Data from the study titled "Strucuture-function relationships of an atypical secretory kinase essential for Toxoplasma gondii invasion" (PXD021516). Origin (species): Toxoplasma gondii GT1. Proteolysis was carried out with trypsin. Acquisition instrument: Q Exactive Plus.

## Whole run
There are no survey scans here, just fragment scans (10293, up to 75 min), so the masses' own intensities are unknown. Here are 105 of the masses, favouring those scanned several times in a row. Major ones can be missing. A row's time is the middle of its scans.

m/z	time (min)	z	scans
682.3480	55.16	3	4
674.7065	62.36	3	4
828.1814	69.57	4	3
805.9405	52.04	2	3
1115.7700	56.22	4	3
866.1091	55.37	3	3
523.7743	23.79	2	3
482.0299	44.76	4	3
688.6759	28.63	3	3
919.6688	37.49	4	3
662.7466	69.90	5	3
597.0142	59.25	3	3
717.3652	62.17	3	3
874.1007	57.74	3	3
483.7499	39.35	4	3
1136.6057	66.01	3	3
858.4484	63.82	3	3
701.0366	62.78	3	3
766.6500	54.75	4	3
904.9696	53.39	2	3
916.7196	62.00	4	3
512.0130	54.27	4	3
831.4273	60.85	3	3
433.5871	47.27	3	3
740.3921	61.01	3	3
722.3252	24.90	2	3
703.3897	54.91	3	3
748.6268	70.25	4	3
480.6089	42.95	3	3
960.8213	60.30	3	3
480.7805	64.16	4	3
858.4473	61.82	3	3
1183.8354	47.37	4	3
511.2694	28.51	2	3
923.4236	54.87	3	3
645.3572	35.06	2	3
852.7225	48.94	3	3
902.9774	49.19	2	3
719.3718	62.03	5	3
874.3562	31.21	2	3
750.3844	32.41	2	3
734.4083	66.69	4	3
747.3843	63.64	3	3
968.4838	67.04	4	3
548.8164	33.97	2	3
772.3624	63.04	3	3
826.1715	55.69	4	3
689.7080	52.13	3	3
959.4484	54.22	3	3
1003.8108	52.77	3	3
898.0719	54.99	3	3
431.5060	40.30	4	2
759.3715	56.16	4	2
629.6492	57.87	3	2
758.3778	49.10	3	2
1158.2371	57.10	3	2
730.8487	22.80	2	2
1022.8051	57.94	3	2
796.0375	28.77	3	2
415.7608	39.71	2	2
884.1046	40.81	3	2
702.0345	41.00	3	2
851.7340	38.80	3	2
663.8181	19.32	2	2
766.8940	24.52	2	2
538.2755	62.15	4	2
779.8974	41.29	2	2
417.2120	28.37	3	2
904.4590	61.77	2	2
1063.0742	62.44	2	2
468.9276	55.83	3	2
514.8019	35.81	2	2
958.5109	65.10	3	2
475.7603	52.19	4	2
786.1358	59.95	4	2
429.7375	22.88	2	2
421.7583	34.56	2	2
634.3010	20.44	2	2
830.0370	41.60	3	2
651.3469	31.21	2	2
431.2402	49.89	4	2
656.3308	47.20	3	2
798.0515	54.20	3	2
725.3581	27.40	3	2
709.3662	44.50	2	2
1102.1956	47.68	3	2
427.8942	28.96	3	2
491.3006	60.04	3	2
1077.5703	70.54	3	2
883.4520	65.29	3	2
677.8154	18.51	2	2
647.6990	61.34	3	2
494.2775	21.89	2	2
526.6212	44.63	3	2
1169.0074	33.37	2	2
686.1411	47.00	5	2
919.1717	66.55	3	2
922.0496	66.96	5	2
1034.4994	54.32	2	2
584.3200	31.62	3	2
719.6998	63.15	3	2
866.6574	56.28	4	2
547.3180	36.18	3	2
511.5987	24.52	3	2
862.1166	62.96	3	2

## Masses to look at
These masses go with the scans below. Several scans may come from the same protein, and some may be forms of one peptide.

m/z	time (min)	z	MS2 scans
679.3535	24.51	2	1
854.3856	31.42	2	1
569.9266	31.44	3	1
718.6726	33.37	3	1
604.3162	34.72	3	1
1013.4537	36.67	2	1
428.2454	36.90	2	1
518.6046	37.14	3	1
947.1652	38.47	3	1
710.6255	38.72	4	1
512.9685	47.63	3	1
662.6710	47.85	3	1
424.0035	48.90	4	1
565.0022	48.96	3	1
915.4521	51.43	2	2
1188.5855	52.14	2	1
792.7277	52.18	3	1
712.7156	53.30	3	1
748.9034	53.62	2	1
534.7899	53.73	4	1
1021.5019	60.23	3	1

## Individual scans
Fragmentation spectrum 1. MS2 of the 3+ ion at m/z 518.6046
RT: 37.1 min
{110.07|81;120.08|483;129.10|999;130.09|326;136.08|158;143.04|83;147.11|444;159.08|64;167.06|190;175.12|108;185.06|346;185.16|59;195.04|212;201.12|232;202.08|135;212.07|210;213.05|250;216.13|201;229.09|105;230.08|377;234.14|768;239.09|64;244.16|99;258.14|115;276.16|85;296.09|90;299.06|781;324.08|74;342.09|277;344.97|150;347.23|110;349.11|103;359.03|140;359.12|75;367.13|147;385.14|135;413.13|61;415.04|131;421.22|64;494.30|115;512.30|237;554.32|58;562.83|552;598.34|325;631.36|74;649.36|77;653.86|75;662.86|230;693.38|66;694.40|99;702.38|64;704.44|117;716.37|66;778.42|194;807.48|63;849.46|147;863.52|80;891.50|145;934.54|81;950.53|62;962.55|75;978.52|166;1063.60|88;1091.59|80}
Assigned peaks: 147.11 (y1 +K) | 234.14 (y2 +S) | 347.23 (y3 +I) | 494.30 (y4 +F) | 704.44 (y6 +PI) | 512.30 (y8^2 +YR) | 562.83 (y9^2 +T) | 598.34 (y10^2 +A) | 662.86 (y11^2 +E) | 230.08 (b2 +DN) | 359.12 (b3 +E) | 129.10 (y1-H2O) | 130.09 (y1-NH3) | 216.13 (y2-H2O) | 653.86 (y11-H2O^2) | 212.07 (b2-H2O) | 213.05 (b2-NH3) | 342.09 (b3-NH3) | 413.13 (b4-NH3) | 202.08 (a2) | 201.12 (IS internal) | 421.22 (TYR internal) | 120.08 (Imm-F) | 136.08 (Imm-Y)
Proposed peptides:
1. DNEATYRPIFISK: 99%

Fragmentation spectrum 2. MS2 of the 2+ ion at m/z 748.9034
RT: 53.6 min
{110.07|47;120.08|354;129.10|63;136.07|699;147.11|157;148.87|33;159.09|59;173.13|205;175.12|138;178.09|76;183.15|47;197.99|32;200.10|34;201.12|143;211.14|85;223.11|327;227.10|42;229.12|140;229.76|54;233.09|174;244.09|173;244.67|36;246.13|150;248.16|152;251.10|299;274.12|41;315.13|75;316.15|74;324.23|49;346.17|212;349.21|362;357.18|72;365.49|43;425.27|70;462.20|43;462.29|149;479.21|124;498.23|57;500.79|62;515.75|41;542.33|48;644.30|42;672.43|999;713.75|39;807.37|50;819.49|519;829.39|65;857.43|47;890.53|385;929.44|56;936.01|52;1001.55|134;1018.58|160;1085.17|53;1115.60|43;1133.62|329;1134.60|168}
Assigned peaks: 147.11 (y1 +K) | 248.16 (y2 +T) | 349.21 (y3 +T) | 462.29 (y4 +L) | 672.43 (y6 +PL) | 819.49 (y7 +F) | 890.53 (y8 +A) | 1133.62 (y10 +DQ) | 251.10 (b2 +YS) | 479.21 (b4 +LD) | 129.10 (y1-H2O) | 500.79 (y9-H2O^2) | 1115.60 (y10-H2O) | 233.09 (b2-H2O) | 346.17 (b3-H2O) | 807.37 (b7-H2O) | 223.11 (a2) | 173.13 (SL-CO internal) | 183.15 (PL-CO internal) | 200.10 (QA internal) | 201.12 (SL internal) | 211.14 (PL internal) | 229.12 (LD internal) | 244.09 (DQ internal) | 315.13 (DQA internal) | 316.15 (SLD internal) | 324.23 (PLL internal) | 357.18 (LDQ internal) | 425.27 (PLLT internal) | 462.20 (DQAF internal) | 120.08 (Imm-F) | 136.07 (Imm-Y)
Proposed peptides:
1. YSLDQAFPLLTTK: 99%

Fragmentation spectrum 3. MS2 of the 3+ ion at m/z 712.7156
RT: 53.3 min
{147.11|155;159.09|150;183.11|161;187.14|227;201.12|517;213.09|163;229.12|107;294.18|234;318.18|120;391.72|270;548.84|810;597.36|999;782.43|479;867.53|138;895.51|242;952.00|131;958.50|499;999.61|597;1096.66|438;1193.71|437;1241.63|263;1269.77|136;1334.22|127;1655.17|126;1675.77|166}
Assigned peaks: 147.11 (y1 +K) | 294.18 (y2 +F) | 958.50 (y8) | 1241.63 (y10 +PW) | 782.43 (b8) | 391.72 (b8^2) | 895.51 (b9 +L) | 159.09 (Imm-W)
Proposed peptides:
1. RGIGINNGLPWPHLTTDFK: 90%

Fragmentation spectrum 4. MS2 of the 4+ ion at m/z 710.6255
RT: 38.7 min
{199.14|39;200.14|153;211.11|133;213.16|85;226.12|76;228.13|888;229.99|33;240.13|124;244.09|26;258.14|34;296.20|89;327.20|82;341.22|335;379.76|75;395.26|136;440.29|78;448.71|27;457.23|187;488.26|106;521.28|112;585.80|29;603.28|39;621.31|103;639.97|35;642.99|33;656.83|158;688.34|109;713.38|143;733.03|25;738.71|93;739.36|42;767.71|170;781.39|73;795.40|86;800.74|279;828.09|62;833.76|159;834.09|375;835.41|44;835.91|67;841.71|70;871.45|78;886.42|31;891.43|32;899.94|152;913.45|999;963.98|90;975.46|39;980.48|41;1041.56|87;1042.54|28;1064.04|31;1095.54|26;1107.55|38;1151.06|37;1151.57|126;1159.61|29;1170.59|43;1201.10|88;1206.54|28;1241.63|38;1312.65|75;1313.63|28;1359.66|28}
Assigned peaks: 488.26 (y4) | 688.34 (y6 +AE) | 913.45 (y8 +PQ) | 457.23 (y8^2) | 1041.56 (y9 +K) | 521.28 (y9^2) | 1170.59 (y10 +E) | 585.80 (y10^2) | 1241.63 (y11 +A) | 621.31 (y11^2) | 1312.65 (y12 +A) | 656.83 (y12^2) | 713.38 (y13^2 +I) | 835.41 (y15^2 +ED) | 899.94 (y16^2 +E) | 963.98 (y17^2 +K) | 642.99 (y17^3) | 1064.04 (y19^2 +SL) | 1107.55 (y20^2 +S) | 738.71 (y20^3) | 1151.06 (y21^2 +S) | 767.71 (y21^3) | 800.74 (y22^3 +V) | 833.76 (y23^3 +V) | 871.45 (y24^3 +I) | 228.13 (b2 +LN) | 341.22 (b3 +I) | 440.29 (b4 +V) | 448.71 (y8-NH3^2) | 891.43 (y16-NH3^2) | 211.11 (b2-NH3) | 200.14 (a2) | 199.14 (VV internal) | 213.16 (IV internal) | 226.12 (PQ internal) | 240.13 (KE-H2O internal) | 258.14 (KE internal) | 327.20 (NIV internal) | 834.09 (y23^3+i) | 835.91 (y15^2+i)
Proposed peptides:
1. LNIVVSSSLKEEDIAAEKPQAEGQQR: 99%

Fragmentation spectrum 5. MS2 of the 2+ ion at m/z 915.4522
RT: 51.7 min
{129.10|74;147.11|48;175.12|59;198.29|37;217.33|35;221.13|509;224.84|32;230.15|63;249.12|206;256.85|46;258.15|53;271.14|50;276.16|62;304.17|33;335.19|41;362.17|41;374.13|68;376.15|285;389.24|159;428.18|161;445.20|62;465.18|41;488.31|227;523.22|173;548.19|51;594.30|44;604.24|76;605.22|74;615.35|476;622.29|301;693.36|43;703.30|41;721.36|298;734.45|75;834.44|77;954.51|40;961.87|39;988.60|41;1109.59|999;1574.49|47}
Assigned peaks: 147.11 (y1 +K) | 276.16 (y2 +E) | 389.24 (y3 +L) | 488.31 (y4 +V) | 734.45 (y6 +FV) | 1109.59 (y9 +PYD) | 249.12 (b2 +TF) | 129.10 (y1-H2O) | 258.15 (y2-H2O) | 548.19 (b5-NH3) | 604.24 (b6-H2O) | 605.22 (b6-NH3) | 703.30 (b7-H2O) | 221.13 (a2) | 271.14 (NGV internal) | 362.17 (DFV internal) | 374.13 (SDNG internal) | 376.15 (PYD internal) | 523.22 (PYDF internal) | 622.29 (PYDFV internal) | 721.36 (PYDFVV internal)
Proposed peptides:
1. TFSDNGVPYDFVVLEK: 90%

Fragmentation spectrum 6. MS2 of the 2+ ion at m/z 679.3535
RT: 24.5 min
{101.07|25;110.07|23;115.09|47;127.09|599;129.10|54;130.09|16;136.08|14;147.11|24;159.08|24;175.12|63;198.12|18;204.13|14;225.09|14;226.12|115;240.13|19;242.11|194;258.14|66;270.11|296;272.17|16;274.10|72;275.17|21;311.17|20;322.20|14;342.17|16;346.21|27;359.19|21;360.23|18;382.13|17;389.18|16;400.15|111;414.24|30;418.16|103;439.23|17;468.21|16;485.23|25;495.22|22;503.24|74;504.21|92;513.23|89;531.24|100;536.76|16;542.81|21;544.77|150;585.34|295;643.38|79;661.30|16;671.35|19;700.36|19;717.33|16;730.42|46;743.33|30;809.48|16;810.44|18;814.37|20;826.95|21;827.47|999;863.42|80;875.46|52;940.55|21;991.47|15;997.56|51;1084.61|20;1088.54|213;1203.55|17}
Assigned peaks: 175.12 (y1 +R) | 360.23 (y3 +GK) | 643.38 (y6 +PSV) | 730.42 (y7 +S) | 827.47 (y8 +P) | 414.24 (y8^2) | 940.55 (y9 +L) | 1084.61 (y11 +SG) | 542.81 (y11^2) | 159.08 (b2 +TG) | 274.10 (b3 +D) | 418.16 (b5 +SG) | 531.24 (b6 +L) | 810.44 (y8-NH3) | 400.15 (b5-H2O) | 513.23 (b6-H2O) | 503.24 (a6) | 240.13 (SGL-H2O internal) | 258.14 (SGL internal)
Proposed peptides:
1. TGDSGLPSPSVGKR: 90%

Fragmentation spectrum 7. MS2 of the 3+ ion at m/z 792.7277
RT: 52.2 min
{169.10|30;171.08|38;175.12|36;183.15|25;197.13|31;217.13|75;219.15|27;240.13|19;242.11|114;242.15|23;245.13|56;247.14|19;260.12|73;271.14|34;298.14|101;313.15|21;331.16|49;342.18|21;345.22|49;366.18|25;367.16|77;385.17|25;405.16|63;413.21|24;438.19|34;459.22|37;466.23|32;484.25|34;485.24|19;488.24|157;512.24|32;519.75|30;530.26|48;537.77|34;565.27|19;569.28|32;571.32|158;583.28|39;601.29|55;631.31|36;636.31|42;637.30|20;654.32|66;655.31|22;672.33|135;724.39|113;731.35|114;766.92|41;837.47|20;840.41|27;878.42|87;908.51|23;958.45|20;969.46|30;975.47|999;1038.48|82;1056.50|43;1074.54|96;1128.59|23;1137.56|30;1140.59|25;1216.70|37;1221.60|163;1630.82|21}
Assigned peaks: 175.12 (y1 +R) | 345.22 (y3 +LG) | 571.32 (y5 +PE) | 731.35 (y6 +C(cam)) | 366.18 (y6^2) | 878.42 (y7 +F) | 975.47 (y8 +P) | 488.24 (y8^2) | 1074.54 (y9 +V) | 537.77 (y9^2) | 1221.60 (y10 +F) | 260.12 (b3 +STA) | 331.16 (b4 +A) | 459.22 (b5 +Q) | 530.26 (b6 +A) | 601.29 (b7 +A) | 672.33 (b8 +A) | 840.41 (b10 +PA) | 969.46 (b11 +E) | 1056.50 (b12 +S) | 958.45 (y8-NH3) | 171.08 (b2-H2O) | 242.11 (b3-H2O) | 313.15 (b4-H2O) | 512.24 (b6-H2O) | 583.28 (b7-H2O) | 654.32 (b8-H2O) | 1038.48 (b12-H2O) | 1137.56 (b13-H2O) | 169.10 (AP internal) | 197.13 (VP internal) | 217.13 (PF-CO internal) | 219.15 (VF-CO internal) | 240.13 (AAP internal) | 245.13 (PF internal) | 247.14 (VF internal) | 271.14 (AAQ internal) | 298.14 (PAE internal) | 342.18 (AAQA internal) | 385.17 (PAES internal) | 405.16 (PFC(cam) internal)
Proposed peptides:
1. STAAQAAAPAESVFVPFC(cam)PELGR: 99%
Likely co-fragmented peptide: TTGIVLDSGDGVSHTVPIYEGYALPHAIMR (4+, m/z 793.16): 724.39 (y6) | 837.47 (y7) | 908.51 (y8) | 1128.59 (y10)

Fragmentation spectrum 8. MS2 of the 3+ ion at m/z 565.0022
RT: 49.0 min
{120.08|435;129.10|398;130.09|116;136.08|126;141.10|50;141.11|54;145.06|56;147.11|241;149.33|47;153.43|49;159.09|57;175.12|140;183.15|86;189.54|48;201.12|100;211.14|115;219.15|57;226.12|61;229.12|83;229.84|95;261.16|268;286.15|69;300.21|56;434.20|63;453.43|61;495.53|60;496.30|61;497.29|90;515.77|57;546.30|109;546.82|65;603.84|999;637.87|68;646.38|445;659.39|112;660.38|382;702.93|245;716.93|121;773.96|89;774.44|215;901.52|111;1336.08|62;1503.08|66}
Assigned peaks: 147.11 (y1 +K) | 261.16 (y2 +N) | 286.15 (b2 +RE) | 497.29 (b8^2) | 546.82 (b9^2 +V) | 603.84 (b10^2 +N) | 660.38 (b11^2 +I) | 716.93 (b12^2 +L) | 773.96 (b13^2 +N) | 129.10 (y1-H2O) | 130.09 (y1-NH3) | 183.15 (PI-CO internal) | 211.14 (PI internal) | 120.08 (Imm-F)
Proposed peptides:
1. REPRPFPIVNILNK: 99%

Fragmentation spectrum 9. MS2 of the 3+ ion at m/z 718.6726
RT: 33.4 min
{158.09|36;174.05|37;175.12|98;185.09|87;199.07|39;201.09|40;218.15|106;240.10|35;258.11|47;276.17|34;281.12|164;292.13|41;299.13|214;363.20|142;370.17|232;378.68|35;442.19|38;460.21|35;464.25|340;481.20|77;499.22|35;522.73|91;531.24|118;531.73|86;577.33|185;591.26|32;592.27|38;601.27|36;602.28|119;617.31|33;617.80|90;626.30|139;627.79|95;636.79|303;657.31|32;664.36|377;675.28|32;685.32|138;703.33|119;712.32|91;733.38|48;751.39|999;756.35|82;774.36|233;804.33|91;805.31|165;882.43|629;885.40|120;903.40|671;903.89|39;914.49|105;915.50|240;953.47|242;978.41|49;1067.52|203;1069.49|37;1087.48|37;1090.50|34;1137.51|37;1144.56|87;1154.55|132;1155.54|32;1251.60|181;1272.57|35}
Assigned peaks: 175.12 (y1 +R) | 276.17 (y2 +T) | 363.20 (y3 +S) | 464.25 (y4 +T) | 577.33 (y5 +L) | 664.36 (y6 +S) | 751.39 (y7 +S) | 882.43 (y8 +M) | 953.47 (y9 +A) | 1067.52 (y10 +N) | 1154.55 (y11 +S) | 1251.60 (y12 +P) | 626.30 (y12^2) | 460.21 (b4) | 531.24 (b5 +A) | 602.28 (b6 +A) | 703.33 (b7 +T) | 774.36 (b8 +A) | 903.40 (b9 +E) | 601.27 (b12^2 +PSN) | 1272.57 (b13 +A) | 636.79 (b13^2) | 158.09 (y1-NH3) | 733.38 (y7-H2O) | 1137.51 (y11-NH3) | 617.80 (y12-NH3^2) | 442.19 (b4-H2O) | 685.32 (b7-H2O) | 756.35 (b8-H2O) | 378.68 (b8-H2O^2) | 885.40 (b9-H2O) | 1069.49 (b11-H2O) | 592.27 (b12-H2O^2) | 627.79 (b13-H2O^2) | 185.09 (PS internal) | 201.09 (AE internal) | 258.11 (DAA internal) | 281.12 (PSN-H2O internal) | 299.13 (PSN internal) | 370.17 (PSNA internal)
Proposed peptides:
1. KTDDAATAEPSNAMSSLTSTR: 99%

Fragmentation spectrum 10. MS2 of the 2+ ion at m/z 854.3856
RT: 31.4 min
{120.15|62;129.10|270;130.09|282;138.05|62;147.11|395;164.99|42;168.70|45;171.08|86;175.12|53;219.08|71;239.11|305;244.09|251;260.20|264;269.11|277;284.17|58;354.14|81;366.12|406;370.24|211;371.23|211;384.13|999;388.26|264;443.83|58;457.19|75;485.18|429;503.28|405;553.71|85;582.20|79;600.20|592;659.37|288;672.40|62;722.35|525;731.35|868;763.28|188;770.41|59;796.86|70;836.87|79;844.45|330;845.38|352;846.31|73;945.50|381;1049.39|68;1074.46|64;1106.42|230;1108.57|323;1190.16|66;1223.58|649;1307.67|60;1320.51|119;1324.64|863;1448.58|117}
Assigned peaks: 147.11 (y1 +K) | 260.20 (y2 +L) | 388.26 (y3 +Q) | 503.28 (y4 +D) | 659.37 (y6 +GV) | 844.45 (y8 +GQ) | 945.50 (y9 +T) | 1108.57 (y10 +Y) | 1223.58 (y11 +D) | 1324.64 (y12 +T) | 731.35 (y13^2 +H) | 796.86 (y14^2 +M) | 384.13 (b3 +DMH) | 485.18 (b4 +T) | 600.20 (b5 +D) | 763.28 (b6 +Y) | 1049.39 (b9 +TGQ) | 1106.42 (b10 +G) | 553.71 (b10^2) | 1320.51 (b12 +VD) | 1448.58 (b13 +Q) | 129.10 (y1-H2O) | 130.09 (y1-NH3) | 370.24 (y3-H2O) | 371.23 (y3-NH3) | 770.41 (y7-NH3) | 722.35 (y13-H2O^2) | 366.12 (b3-H2O) | 582.20 (b5-H2O) | 846.31 (b7-H2O) | 219.08 (a2) | 845.38 (precursor-H2O^2) | 239.11 (HT internal) | 244.09 (DQ internal) | 269.11 (MH internal) | 354.14 (HTD internal)
Proposed peptides:
1. DMHTDYTGQGVDQLK: 99%

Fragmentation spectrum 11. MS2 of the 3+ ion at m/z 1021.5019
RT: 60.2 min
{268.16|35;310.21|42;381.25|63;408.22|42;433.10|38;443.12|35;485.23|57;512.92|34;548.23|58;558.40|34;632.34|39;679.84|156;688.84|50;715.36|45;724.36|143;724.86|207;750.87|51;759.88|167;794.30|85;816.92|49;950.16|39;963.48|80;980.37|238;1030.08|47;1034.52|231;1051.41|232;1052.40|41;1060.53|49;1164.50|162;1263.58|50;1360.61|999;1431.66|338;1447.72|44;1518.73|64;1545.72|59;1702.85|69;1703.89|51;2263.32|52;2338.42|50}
Assigned peaks: 548.23 (y4) | 794.30 (y6 +MD) | 980.37 (y7 +W) | 1051.41 (y8 +A) | 1164.50 (y9 +L) | 1263.58 (y10 +V) | 1360.61 (y11 +P) | 1431.66 (y12 +A) | 963.48 (b9) | 1034.52 (b10 +A) | 688.84 (b14^2) | 1447.72 (b15 +A) | 724.36 (b15^2) | 1518.73 (b16 +A) | 759.88 (b16^2) | 1702.85 (b18 +IA) | 679.84 (b14-H2O^2) | 715.36 (b15-H2O^2) | 750.87 (b16-H2O^2) | 268.16 (APV internal) | 310.21 (PVL internal) | 381.25 (IAPV internal) | 485.23 (PSSAAA internal) | 724.86 (b15^2+i)
Proposed peptides:
1. ETTPVHGLQAPSSAAAIAPVLAWMDEEDR: 90%

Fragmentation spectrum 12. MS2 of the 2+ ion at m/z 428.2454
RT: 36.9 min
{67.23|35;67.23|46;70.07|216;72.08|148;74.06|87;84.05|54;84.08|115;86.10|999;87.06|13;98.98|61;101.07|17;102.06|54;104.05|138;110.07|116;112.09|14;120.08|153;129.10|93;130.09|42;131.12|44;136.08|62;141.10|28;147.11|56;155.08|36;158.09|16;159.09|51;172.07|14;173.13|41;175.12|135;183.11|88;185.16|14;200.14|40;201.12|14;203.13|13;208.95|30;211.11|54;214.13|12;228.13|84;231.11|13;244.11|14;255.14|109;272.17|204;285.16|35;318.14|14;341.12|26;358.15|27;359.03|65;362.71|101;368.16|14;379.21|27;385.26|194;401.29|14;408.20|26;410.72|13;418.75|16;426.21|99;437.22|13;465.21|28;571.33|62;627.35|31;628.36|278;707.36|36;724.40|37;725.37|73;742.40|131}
Assigned peaks: 175.12 (y1 +R) | 272.17 (y2 +P) | 385.26 (y3 +L) | 571.33 (y4 +W) | 628.36 (y5 +G) | 742.40 (y6 +N) | 228.13 (b2 +LN) | 285.16 (b3 +G) | 158.09 (y1-NH3) | 255.14 (y2-NH3) | 725.37 (y6-NH3) | 211.11 (b2-NH3) | 200.14 (a2) | 172.07 (NG internal) | 244.11 (GW internal) | 358.15 (NGW internal) | 70.07 (Imm-P) | 86.10 (Imm-L/I) | 87.06 (Imm-N) | 112.09 (Imm-R-NH3) | 159.09 (Imm-W)
Proposed peptides:
1. LNGWLPR: 99%

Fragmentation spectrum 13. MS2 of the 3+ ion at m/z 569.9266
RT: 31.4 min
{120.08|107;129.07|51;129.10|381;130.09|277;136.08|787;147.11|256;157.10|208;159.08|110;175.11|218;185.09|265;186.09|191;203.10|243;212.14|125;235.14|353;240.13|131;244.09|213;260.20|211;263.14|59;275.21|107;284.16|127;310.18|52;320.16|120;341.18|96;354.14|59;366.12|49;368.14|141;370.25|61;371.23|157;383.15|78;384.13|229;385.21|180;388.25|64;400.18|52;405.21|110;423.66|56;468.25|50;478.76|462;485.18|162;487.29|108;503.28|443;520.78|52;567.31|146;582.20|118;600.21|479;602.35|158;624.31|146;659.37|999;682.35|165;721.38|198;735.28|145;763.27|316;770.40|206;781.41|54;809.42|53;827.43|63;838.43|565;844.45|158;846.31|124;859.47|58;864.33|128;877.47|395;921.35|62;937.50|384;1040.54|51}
Same neutral mass as scan 10, at another charge and at about the same time. Recurring here: that scan's b5, b6, y1, y2, y3, y4, y6 and y8.
Assigned peaks: 147.11 (y1 +K) | 260.20 (y2 +L) | 388.25 (y3 +Q) | 503.28 (y4 +D) | 602.35 (y5 +V) | 659.37 (y6 +G) | 844.45 (y8 +GQ) | 384.13 (b3 +DMH) | 485.18 (b4 +T) | 600.21 (b5 +D) | 763.27 (b6 +Y) | 921.35 (b8 +TG) | 129.10 (y1-H2O) | 130.09 (y1-NH3) | 370.25 (y3-H2O) | 371.23 (y3-NH3) | 770.40 (y7-NH3) | 385.21 (y7-H2O^2) | 827.43 (y8-NH3) | 366.12 (b3-H2O) | 582.20 (b5-H2O) | 846.31 (b7-H2O) | 423.66 (b7-H2O^2) | 735.28 (a6) | 157.10 (GV internal) | 159.08 (TG internal) | 186.09 (GQ internal) | 244.09 (DQ internal) | 354.14 (HTD internal) | 400.18 (QGVD internal) | 136.08 (Imm-Y)
Proposed peptides:
1. DMHTDYTGQGVDQLK: 99%

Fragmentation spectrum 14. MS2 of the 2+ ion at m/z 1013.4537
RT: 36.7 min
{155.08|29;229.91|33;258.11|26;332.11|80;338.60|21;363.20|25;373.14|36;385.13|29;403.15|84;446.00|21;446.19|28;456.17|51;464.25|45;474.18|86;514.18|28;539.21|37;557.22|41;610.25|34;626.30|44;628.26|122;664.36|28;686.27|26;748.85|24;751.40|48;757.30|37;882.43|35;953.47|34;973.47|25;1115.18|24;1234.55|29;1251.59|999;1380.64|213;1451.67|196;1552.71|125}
Relative to scan 9, this peptide measures about 128.10 Da lighter. The peaks in common include scan 9's y3, y4, y6, y7, y8, y9, y12 and y12^2. Shifted by that mass: scan 9's b4 to 332.11 (b3 here), b5 to 403.15 (b4 here), b6 to 474.18 (b5 here).
Assigned peaks: 363.20 (y3 +STR) | 464.25 (y4 +T) | 664.36 (y6 +SL) | 751.40 (y7 +S) | 882.43 (y8 +M) | 953.47 (y9 +A) | 1251.59 (y12 +PSN) | 626.30 (y12^2) | 1380.64 (y13 +E) | 1451.67 (y14 +A) | 1552.71 (y15 +T) | 332.11 (b3 +TDD) | 403.15 (b4 +A) | 474.18 (b5 +A) | 1234.55 (y12-NH3) | 385.13 (b4-H2O) | 456.17 (b5-H2O) | 557.22 (b6-H2O) | 628.26 (b7-H2O) | 757.30 (b8-H2O) | 446.19 (a5) | 258.11 (DAA internal) | 373.14 (DDAA internal)
Proposed peptides:
1. TDDAATAEPSNAMSSLTSTR: 99%

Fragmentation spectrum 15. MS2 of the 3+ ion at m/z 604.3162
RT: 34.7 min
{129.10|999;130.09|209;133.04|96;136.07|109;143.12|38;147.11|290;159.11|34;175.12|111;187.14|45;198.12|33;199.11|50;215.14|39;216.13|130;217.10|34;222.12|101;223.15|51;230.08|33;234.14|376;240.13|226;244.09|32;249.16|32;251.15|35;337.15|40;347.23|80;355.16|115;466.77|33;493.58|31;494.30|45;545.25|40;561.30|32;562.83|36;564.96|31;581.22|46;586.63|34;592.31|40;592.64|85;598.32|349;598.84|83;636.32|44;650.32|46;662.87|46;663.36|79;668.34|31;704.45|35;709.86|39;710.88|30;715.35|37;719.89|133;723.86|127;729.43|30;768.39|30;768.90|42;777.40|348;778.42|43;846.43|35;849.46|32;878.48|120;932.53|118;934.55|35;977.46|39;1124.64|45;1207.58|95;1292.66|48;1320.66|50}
Compared with scan 1, the neutral mass is about 257.13 Da heavier. Recurring here: scan 1's y1, y2, y3, y4, y9^2 and y11^2.
Assigned peaks: 147.11 (y1 +K) | 234.14 (y2 +S) | 347.23 (y3 +I) | 494.30 (y4 +F) | 1124.64 (y9) | 562.83 (y9^2) | 662.87 (y11^2 +EA) | 719.89 (y12^2 +N) | 777.40 (y13^2 +D) | 561.30 (y14^3 +K) | 129.10 (y1-H2O) | 130.09 (y1-NH3) | 216.13 (y2-H2O) | 710.88 (y12-H2O^2) | 768.39 (y13-H2O^2) | 768.90 (y13-NH3^2) | 240.13 (b2-H2O) | 355.16 (b3-H2O) | 545.25 (b9-H2O^2) | 650.32 (b11-H2O^2) | 723.86 (b12-H2O^2) | 598.32 (precursor-H2O^3) | 230.08 (DN internal) | 244.09 (NE internal) | 136.07 (Imm-Y)
Proposed peptides:
1. EKDNEATYRPIFISK: 99%

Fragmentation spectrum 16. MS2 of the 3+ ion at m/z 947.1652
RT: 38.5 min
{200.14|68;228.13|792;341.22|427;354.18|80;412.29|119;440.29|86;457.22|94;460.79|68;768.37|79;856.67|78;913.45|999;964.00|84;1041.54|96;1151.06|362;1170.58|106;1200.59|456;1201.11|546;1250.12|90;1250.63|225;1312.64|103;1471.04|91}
Same neutral mass as scan 4, in a different charge state and at about the same time. Shared peaks include scan 4's b4, y8, y8^2, y9, y10, y12, y17^2 and y21^2.
Assigned peaks: 913.45 (y8) | 457.22 (y8^2) | 1041.54 (y9 +K) | 1170.58 (y10 +E) | 1312.64 (y12 +AA) | 964.00 (y17^2) | 1151.06 (y21^2) | 1200.59 (y22^2 +V) | 1250.12 (y23^2 +V) | 228.13 (b2 +LN) | 341.22 (b3 +I) | 440.29 (b4 +V) | 200.14 (a2) | 412.29 (a4) | 1250.63 (y23^2+i)
Proposed peptides:
1. LNIVVSSSLKEEDIAAEKPQAEGQQR: 90%

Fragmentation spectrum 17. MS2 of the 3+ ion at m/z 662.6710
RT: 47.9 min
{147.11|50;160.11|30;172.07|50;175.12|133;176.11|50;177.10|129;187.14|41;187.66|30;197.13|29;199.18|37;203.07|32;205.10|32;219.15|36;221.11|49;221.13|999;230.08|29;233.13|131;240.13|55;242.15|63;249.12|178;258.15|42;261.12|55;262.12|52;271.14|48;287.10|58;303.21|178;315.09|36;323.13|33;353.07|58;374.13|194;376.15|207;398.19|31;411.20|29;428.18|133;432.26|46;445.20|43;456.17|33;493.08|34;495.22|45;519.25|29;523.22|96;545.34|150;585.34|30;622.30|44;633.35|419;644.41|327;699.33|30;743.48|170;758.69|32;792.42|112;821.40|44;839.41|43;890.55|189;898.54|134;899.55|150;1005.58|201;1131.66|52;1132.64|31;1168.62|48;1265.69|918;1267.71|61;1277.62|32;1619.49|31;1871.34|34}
Compared with scan 5, this peptide measures about 156.10 Da heavier. Shared peaks include that scan's b2. Moved by the same mass: scan 5's y1 to 303.21 (y2 here), y2 to 432.26 (y3 here), y3 to 545.34 (y4 here), y4 to 644.41 (y5 here), y6 to 890.55 (y7 here).
Assigned peaks: 175.12 (y1 +R) | 303.21 (y2 +K) | 432.26 (y3 +E) | 545.34 (y4 +L) | 644.41 (y5 +V) | 743.48 (y6 +V) | 890.55 (y7 +F) | 1005.58 (y8 +D) | 1168.62 (y9 +Y) | 1265.69 (y10 +P) | 633.35 (y10^2) | 249.12 (b2 +TF) | 221.13 (a2) | 172.07 (NG internal) | 197.13 (VP internal) | 203.07 (SD internal) | 230.08 (DN internal) | 233.13 (PY-CO internal) | 240.13 (EK-H2O internal) | 258.15 (EK internal) | 261.12 (PY internal) | 271.14 (NGV internal) | 287.10 (DNG internal) | 374.13 (SDNG internal) | 376.15 (PYD internal) | 523.22 (PYDF internal)
Proposed peptides:
1. TFSDNGVPYDFVVLEKR: 99%

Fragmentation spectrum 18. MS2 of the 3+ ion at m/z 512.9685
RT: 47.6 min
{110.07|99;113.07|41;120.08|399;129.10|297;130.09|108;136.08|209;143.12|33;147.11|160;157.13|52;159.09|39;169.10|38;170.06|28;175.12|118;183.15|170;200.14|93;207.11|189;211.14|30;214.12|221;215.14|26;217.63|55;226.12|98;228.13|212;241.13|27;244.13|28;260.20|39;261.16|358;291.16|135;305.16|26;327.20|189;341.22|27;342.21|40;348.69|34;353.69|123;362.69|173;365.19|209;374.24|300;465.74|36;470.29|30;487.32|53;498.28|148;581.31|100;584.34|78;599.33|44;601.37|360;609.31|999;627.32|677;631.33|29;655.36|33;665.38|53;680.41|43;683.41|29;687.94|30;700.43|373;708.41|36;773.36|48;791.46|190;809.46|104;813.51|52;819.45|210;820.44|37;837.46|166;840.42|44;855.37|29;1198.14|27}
Assigned peaks: 147.11 (y1 +K) | 261.16 (y2 +N) | 374.24 (y3 +L) | 487.32 (y4 +I) | 601.37 (y5 +N) | 700.43 (y6 +V) | 813.51 (y7 +I) | 627.32 (b5) | 362.69 (b6^2 +P) | 837.46 (b7 +I) | 129.10 (y1-H2O) | 130.09 (y1-NH3) | 244.13 (y2-NH3) | 584.34 (y5-NH3) | 342.21 (y6-NH3^2) | 365.19 (b3-H2O) | 609.31 (b5-H2O) | 305.16 (b5-H2O^2) | 353.69 (b6-H2O^2) | 819.45 (b7-H2O) | 599.33 (a5) | 809.46 (a7) | 183.15 (PI-CO internal) | 200.14 (NI-CO internal) | 211.14 (PI internal) | 214.12 (VN internal) | 228.13 (NI internal) | 327.20 (IVN internal) | 341.22 (NIL internal) | 498.28 (PRPF internal) | 708.41 (PRPFPI internal) | 120.08 (Imm-F)
Proposed peptides:
1. EPRPFPIVNILNK: 99%

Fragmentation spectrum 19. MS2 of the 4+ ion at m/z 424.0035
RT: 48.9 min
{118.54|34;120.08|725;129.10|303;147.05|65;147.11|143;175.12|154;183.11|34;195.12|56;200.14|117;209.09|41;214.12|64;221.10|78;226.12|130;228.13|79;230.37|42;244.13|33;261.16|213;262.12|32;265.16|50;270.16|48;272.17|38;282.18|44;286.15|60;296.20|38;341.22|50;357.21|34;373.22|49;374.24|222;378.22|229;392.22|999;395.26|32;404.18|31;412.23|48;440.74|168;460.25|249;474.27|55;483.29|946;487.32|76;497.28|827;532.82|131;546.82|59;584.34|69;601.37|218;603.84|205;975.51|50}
The same neutral mass as scan 8, in a different charge state and at about the same time. The peaks in common include that scan's b2, b8^2, b9^2, b10^2, y1 and y2.
Assigned peaks: 147.11 (y1 +K) | 261.16 (y2 +N) | 374.24 (y3 +L) | 487.32 (y4 +I) | 601.37 (y5 +N) | 286.15 (b2 +RE) | 270.16 (b4^2 +PR) | 392.22 (b6^2 +PF) | 440.74 (b7^2 +P) | 497.28 (b8^2 +I) | 546.82 (b9^2 +V) | 603.84 (b10^2 +N) | 129.10 (y1-H2O) | 244.13 (y2-NH3) | 357.21 (y3-NH3) | 584.34 (y5-NH3) | 200.14 (NI-CO internal) | 214.12 (VN internal) | 228.13 (NI internal) | 341.22 (NIL internal) | 120.08 (Imm-F)
Proposed peptides:
1. REPRPFPIVNILNK: 99%

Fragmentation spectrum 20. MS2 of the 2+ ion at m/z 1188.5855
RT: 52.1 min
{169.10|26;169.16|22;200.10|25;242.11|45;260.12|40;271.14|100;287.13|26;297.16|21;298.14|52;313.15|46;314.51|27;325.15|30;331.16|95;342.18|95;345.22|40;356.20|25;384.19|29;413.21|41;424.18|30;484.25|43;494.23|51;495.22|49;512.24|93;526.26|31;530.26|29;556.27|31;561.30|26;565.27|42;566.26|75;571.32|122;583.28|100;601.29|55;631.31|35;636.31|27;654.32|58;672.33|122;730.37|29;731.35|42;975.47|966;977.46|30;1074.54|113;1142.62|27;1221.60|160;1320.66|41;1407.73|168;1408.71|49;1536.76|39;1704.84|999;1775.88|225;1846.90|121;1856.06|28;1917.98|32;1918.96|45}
The same neutral mass as scan 7, in a different charge state and at about the same time. Shared peaks include that scan's b7, b8, y3, y5, y6, y8, y9 and y10.
Assigned peaks: 345.22 (y3 +LGR) | 571.32 (y5 +PE) | 731.35 (y6 +C(cam)) | 975.47 (y8 +PF) | 1074.54 (y9 +V) | 1221.60 (y10 +F) | 1320.66 (y11 +V) | 1536.76 (y13 +ES) | 1704.84 (y15 +PA) | 1775.88 (y16 +A) | 1846.90 (y17 +A) | 1917.98 (y18 +A) | 260.12 (b3 +STA) | 331.16 (b4 +A) | 530.26 (b6 +QA) | 601.29 (b7 +A) | 672.33 (b8 +A) | 242.11 (b3-H2O) | 313.15 (b4-H2O) | 512.24 (b6-H2O) | 583.28 (b7-H2O) | 654.32 (b8-H2O) | 169.10 (AP internal) | 200.10 (AQ internal) | 271.14 (AAQ internal) | 298.14 (PAE internal) | 342.18 (AAQA internal) | 631.31 (PAESVF internal)
Proposed peptides:
1. STAAQAAAPAESVFVPFC(cam)PELGR: 99%

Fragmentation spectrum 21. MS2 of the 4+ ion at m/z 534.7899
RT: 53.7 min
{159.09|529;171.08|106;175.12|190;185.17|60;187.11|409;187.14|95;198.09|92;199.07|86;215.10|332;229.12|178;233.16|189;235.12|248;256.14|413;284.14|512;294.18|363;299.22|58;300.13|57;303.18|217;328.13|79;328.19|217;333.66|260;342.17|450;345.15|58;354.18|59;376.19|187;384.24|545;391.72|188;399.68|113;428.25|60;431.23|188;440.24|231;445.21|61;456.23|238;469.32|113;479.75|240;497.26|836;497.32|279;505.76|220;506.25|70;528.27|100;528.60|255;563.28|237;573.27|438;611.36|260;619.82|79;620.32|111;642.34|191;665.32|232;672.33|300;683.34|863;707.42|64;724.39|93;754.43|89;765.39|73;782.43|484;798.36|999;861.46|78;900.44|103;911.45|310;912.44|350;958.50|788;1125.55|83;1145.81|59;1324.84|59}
Same neutral mass as scan 3, in a different charge state and at about the same time. The peaks in common include scan 3's b8, b8^2, y2 and y8.
Assigned peaks: 294.18 (y2 +FK) | 724.39 (y6) | 431.23 (y7^2 +H) | 958.50 (y8 +P) | 479.75 (y8^2) | 384.24 (b4) | 497.32 (b5 +I) | 611.36 (b6 +N) | 782.43 (b8 +NG) | 391.72 (b8^2) | 765.39 (b8-NH3) | 299.22 (a3) | 469.32 (a5) | 754.43 (a8) | 665.32 (PHLTTD internal) | 159.09 (Imm-W)
Proposed peptides:
1. RGIGINNGLPWPHLTTDFK: 90%
Likely co-fragmented peptide: QSFLDVLDWGHQR (3+, m/z 534.27): 175.12 (y1) | 303.18 (y2) | 440.24 (y3) | 497.26 (y4) | 683.34 (y5) | 798.36 (y6) | 911.45 (y7) | 1125.55 (y9)

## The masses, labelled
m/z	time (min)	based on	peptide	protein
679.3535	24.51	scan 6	TGDSGLPSPSVGKR	Bifunctional dihydrofolate reductase-thymidylate synthase (Q07422)
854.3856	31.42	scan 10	DMHTDYTGQGVDQLK	Bifunctional dihydrofolate reductase-thymidylate synthase (Q07422)
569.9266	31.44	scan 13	DMHTDYTGQGVDQLK	Bifunctional dihydrofolate reductase-thymidylate synthase (Q07422)
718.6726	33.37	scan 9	KTDDAATAEPSNAMSSLTSTR	Bifunctional dihydrofolate reductase-thymidylate synthase (Q07422)
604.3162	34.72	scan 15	EKDNEATYRPIFISK	Bifunctional dihydrofolate reductase-thymidylate synthase (Q07422)
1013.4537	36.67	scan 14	TDDAATAEPSNAMSSLTSTR	Bifunctional dihydrofolate reductase-thymidylate synthase (Q07422)
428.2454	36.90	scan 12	LNGWLPR	Bifunctional dihydrofolate reductase-thymidylate synthase (Q07422)
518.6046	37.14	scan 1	DNEATYRPIFISK	Bifunctional dihydrofolate reductase-thymidylate synthase (Q07422)
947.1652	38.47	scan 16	LNIVVSSSLKEEDIAAEKPQAEGQQR	Bifunctional dihydrofolate reductase-thymidylate synthase (Q07422)
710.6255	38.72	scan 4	LNIVVSSSLKEEDIAAEKPQAEGQQR	Bifunctional dihydrofolate reductase-thymidylate synthase (Q07422)
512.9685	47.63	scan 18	EPRPFPIVNILNK	Bifunctional dihydrofolate reductase-thymidylate synthase (Q07422)
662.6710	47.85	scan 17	TFSDNGVPYDFVVLEKR	Bifunctional dihydrofolate reductase-thymidylate synthase (Q07422)
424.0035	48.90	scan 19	REPRPFPIVNILNK	Bifunctional dihydrofolate reductase-thymidylate synthase (Q07422)
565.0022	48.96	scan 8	REPRPFPIVNILNK	Bifunctional dihydrofolate reductase-thymidylate synthase (Q07422)
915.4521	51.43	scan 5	TFSDNGVPYDFVVLEK	Bifunctional dihydrofolate reductase-thymidylate synthase (Q07422)
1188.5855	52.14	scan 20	STAAQAAAPAESVFVPFC(cam)PELGR	Bifunctional dihydrofolate reductase-thymidylate synthase (Q07422)
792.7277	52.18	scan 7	STAAQAAAPAESVFVPFC(cam)PELGR	Bifunctional dihydrofolate reductase-thymidylate synthase (Q07422)
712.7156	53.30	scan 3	RGIGINNGLPWPHLTTDFK	Bifunctional dihydrofolate reductase-thymidylate synthase (Q07422)
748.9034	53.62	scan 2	YSLDQAFPLLTTK	Bifunctional dihydrofolate reductase-thymidylate synthase (Q07422)
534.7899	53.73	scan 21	RGIGINNGLPWPHLTTDFK	Bifunctional dihydrofolate reductase-thymidylate synthase (Q07422)
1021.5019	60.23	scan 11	ETTPVHGLQAPSSAAAIAPVLAWMDEEDR	Bifunctional dihydrofolate reductase-thymidylate synthase (Q07422)

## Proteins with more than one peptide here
- Scans 1, 2, 3, 4, 5, 6, 7, 8, 9, 10, 11, 12, 13, 14, 15, 16, 17, 18, 19, 20 and 21: 16 peptides of Bifunctional dihydrofolate reductase-thymidylate synthase (Q07422). These scans cover residues 15-33, 49-55, 60-73, 98-123, 197-251, 253-302, 359-371, 442-456 and 566-579 of its 610 residues.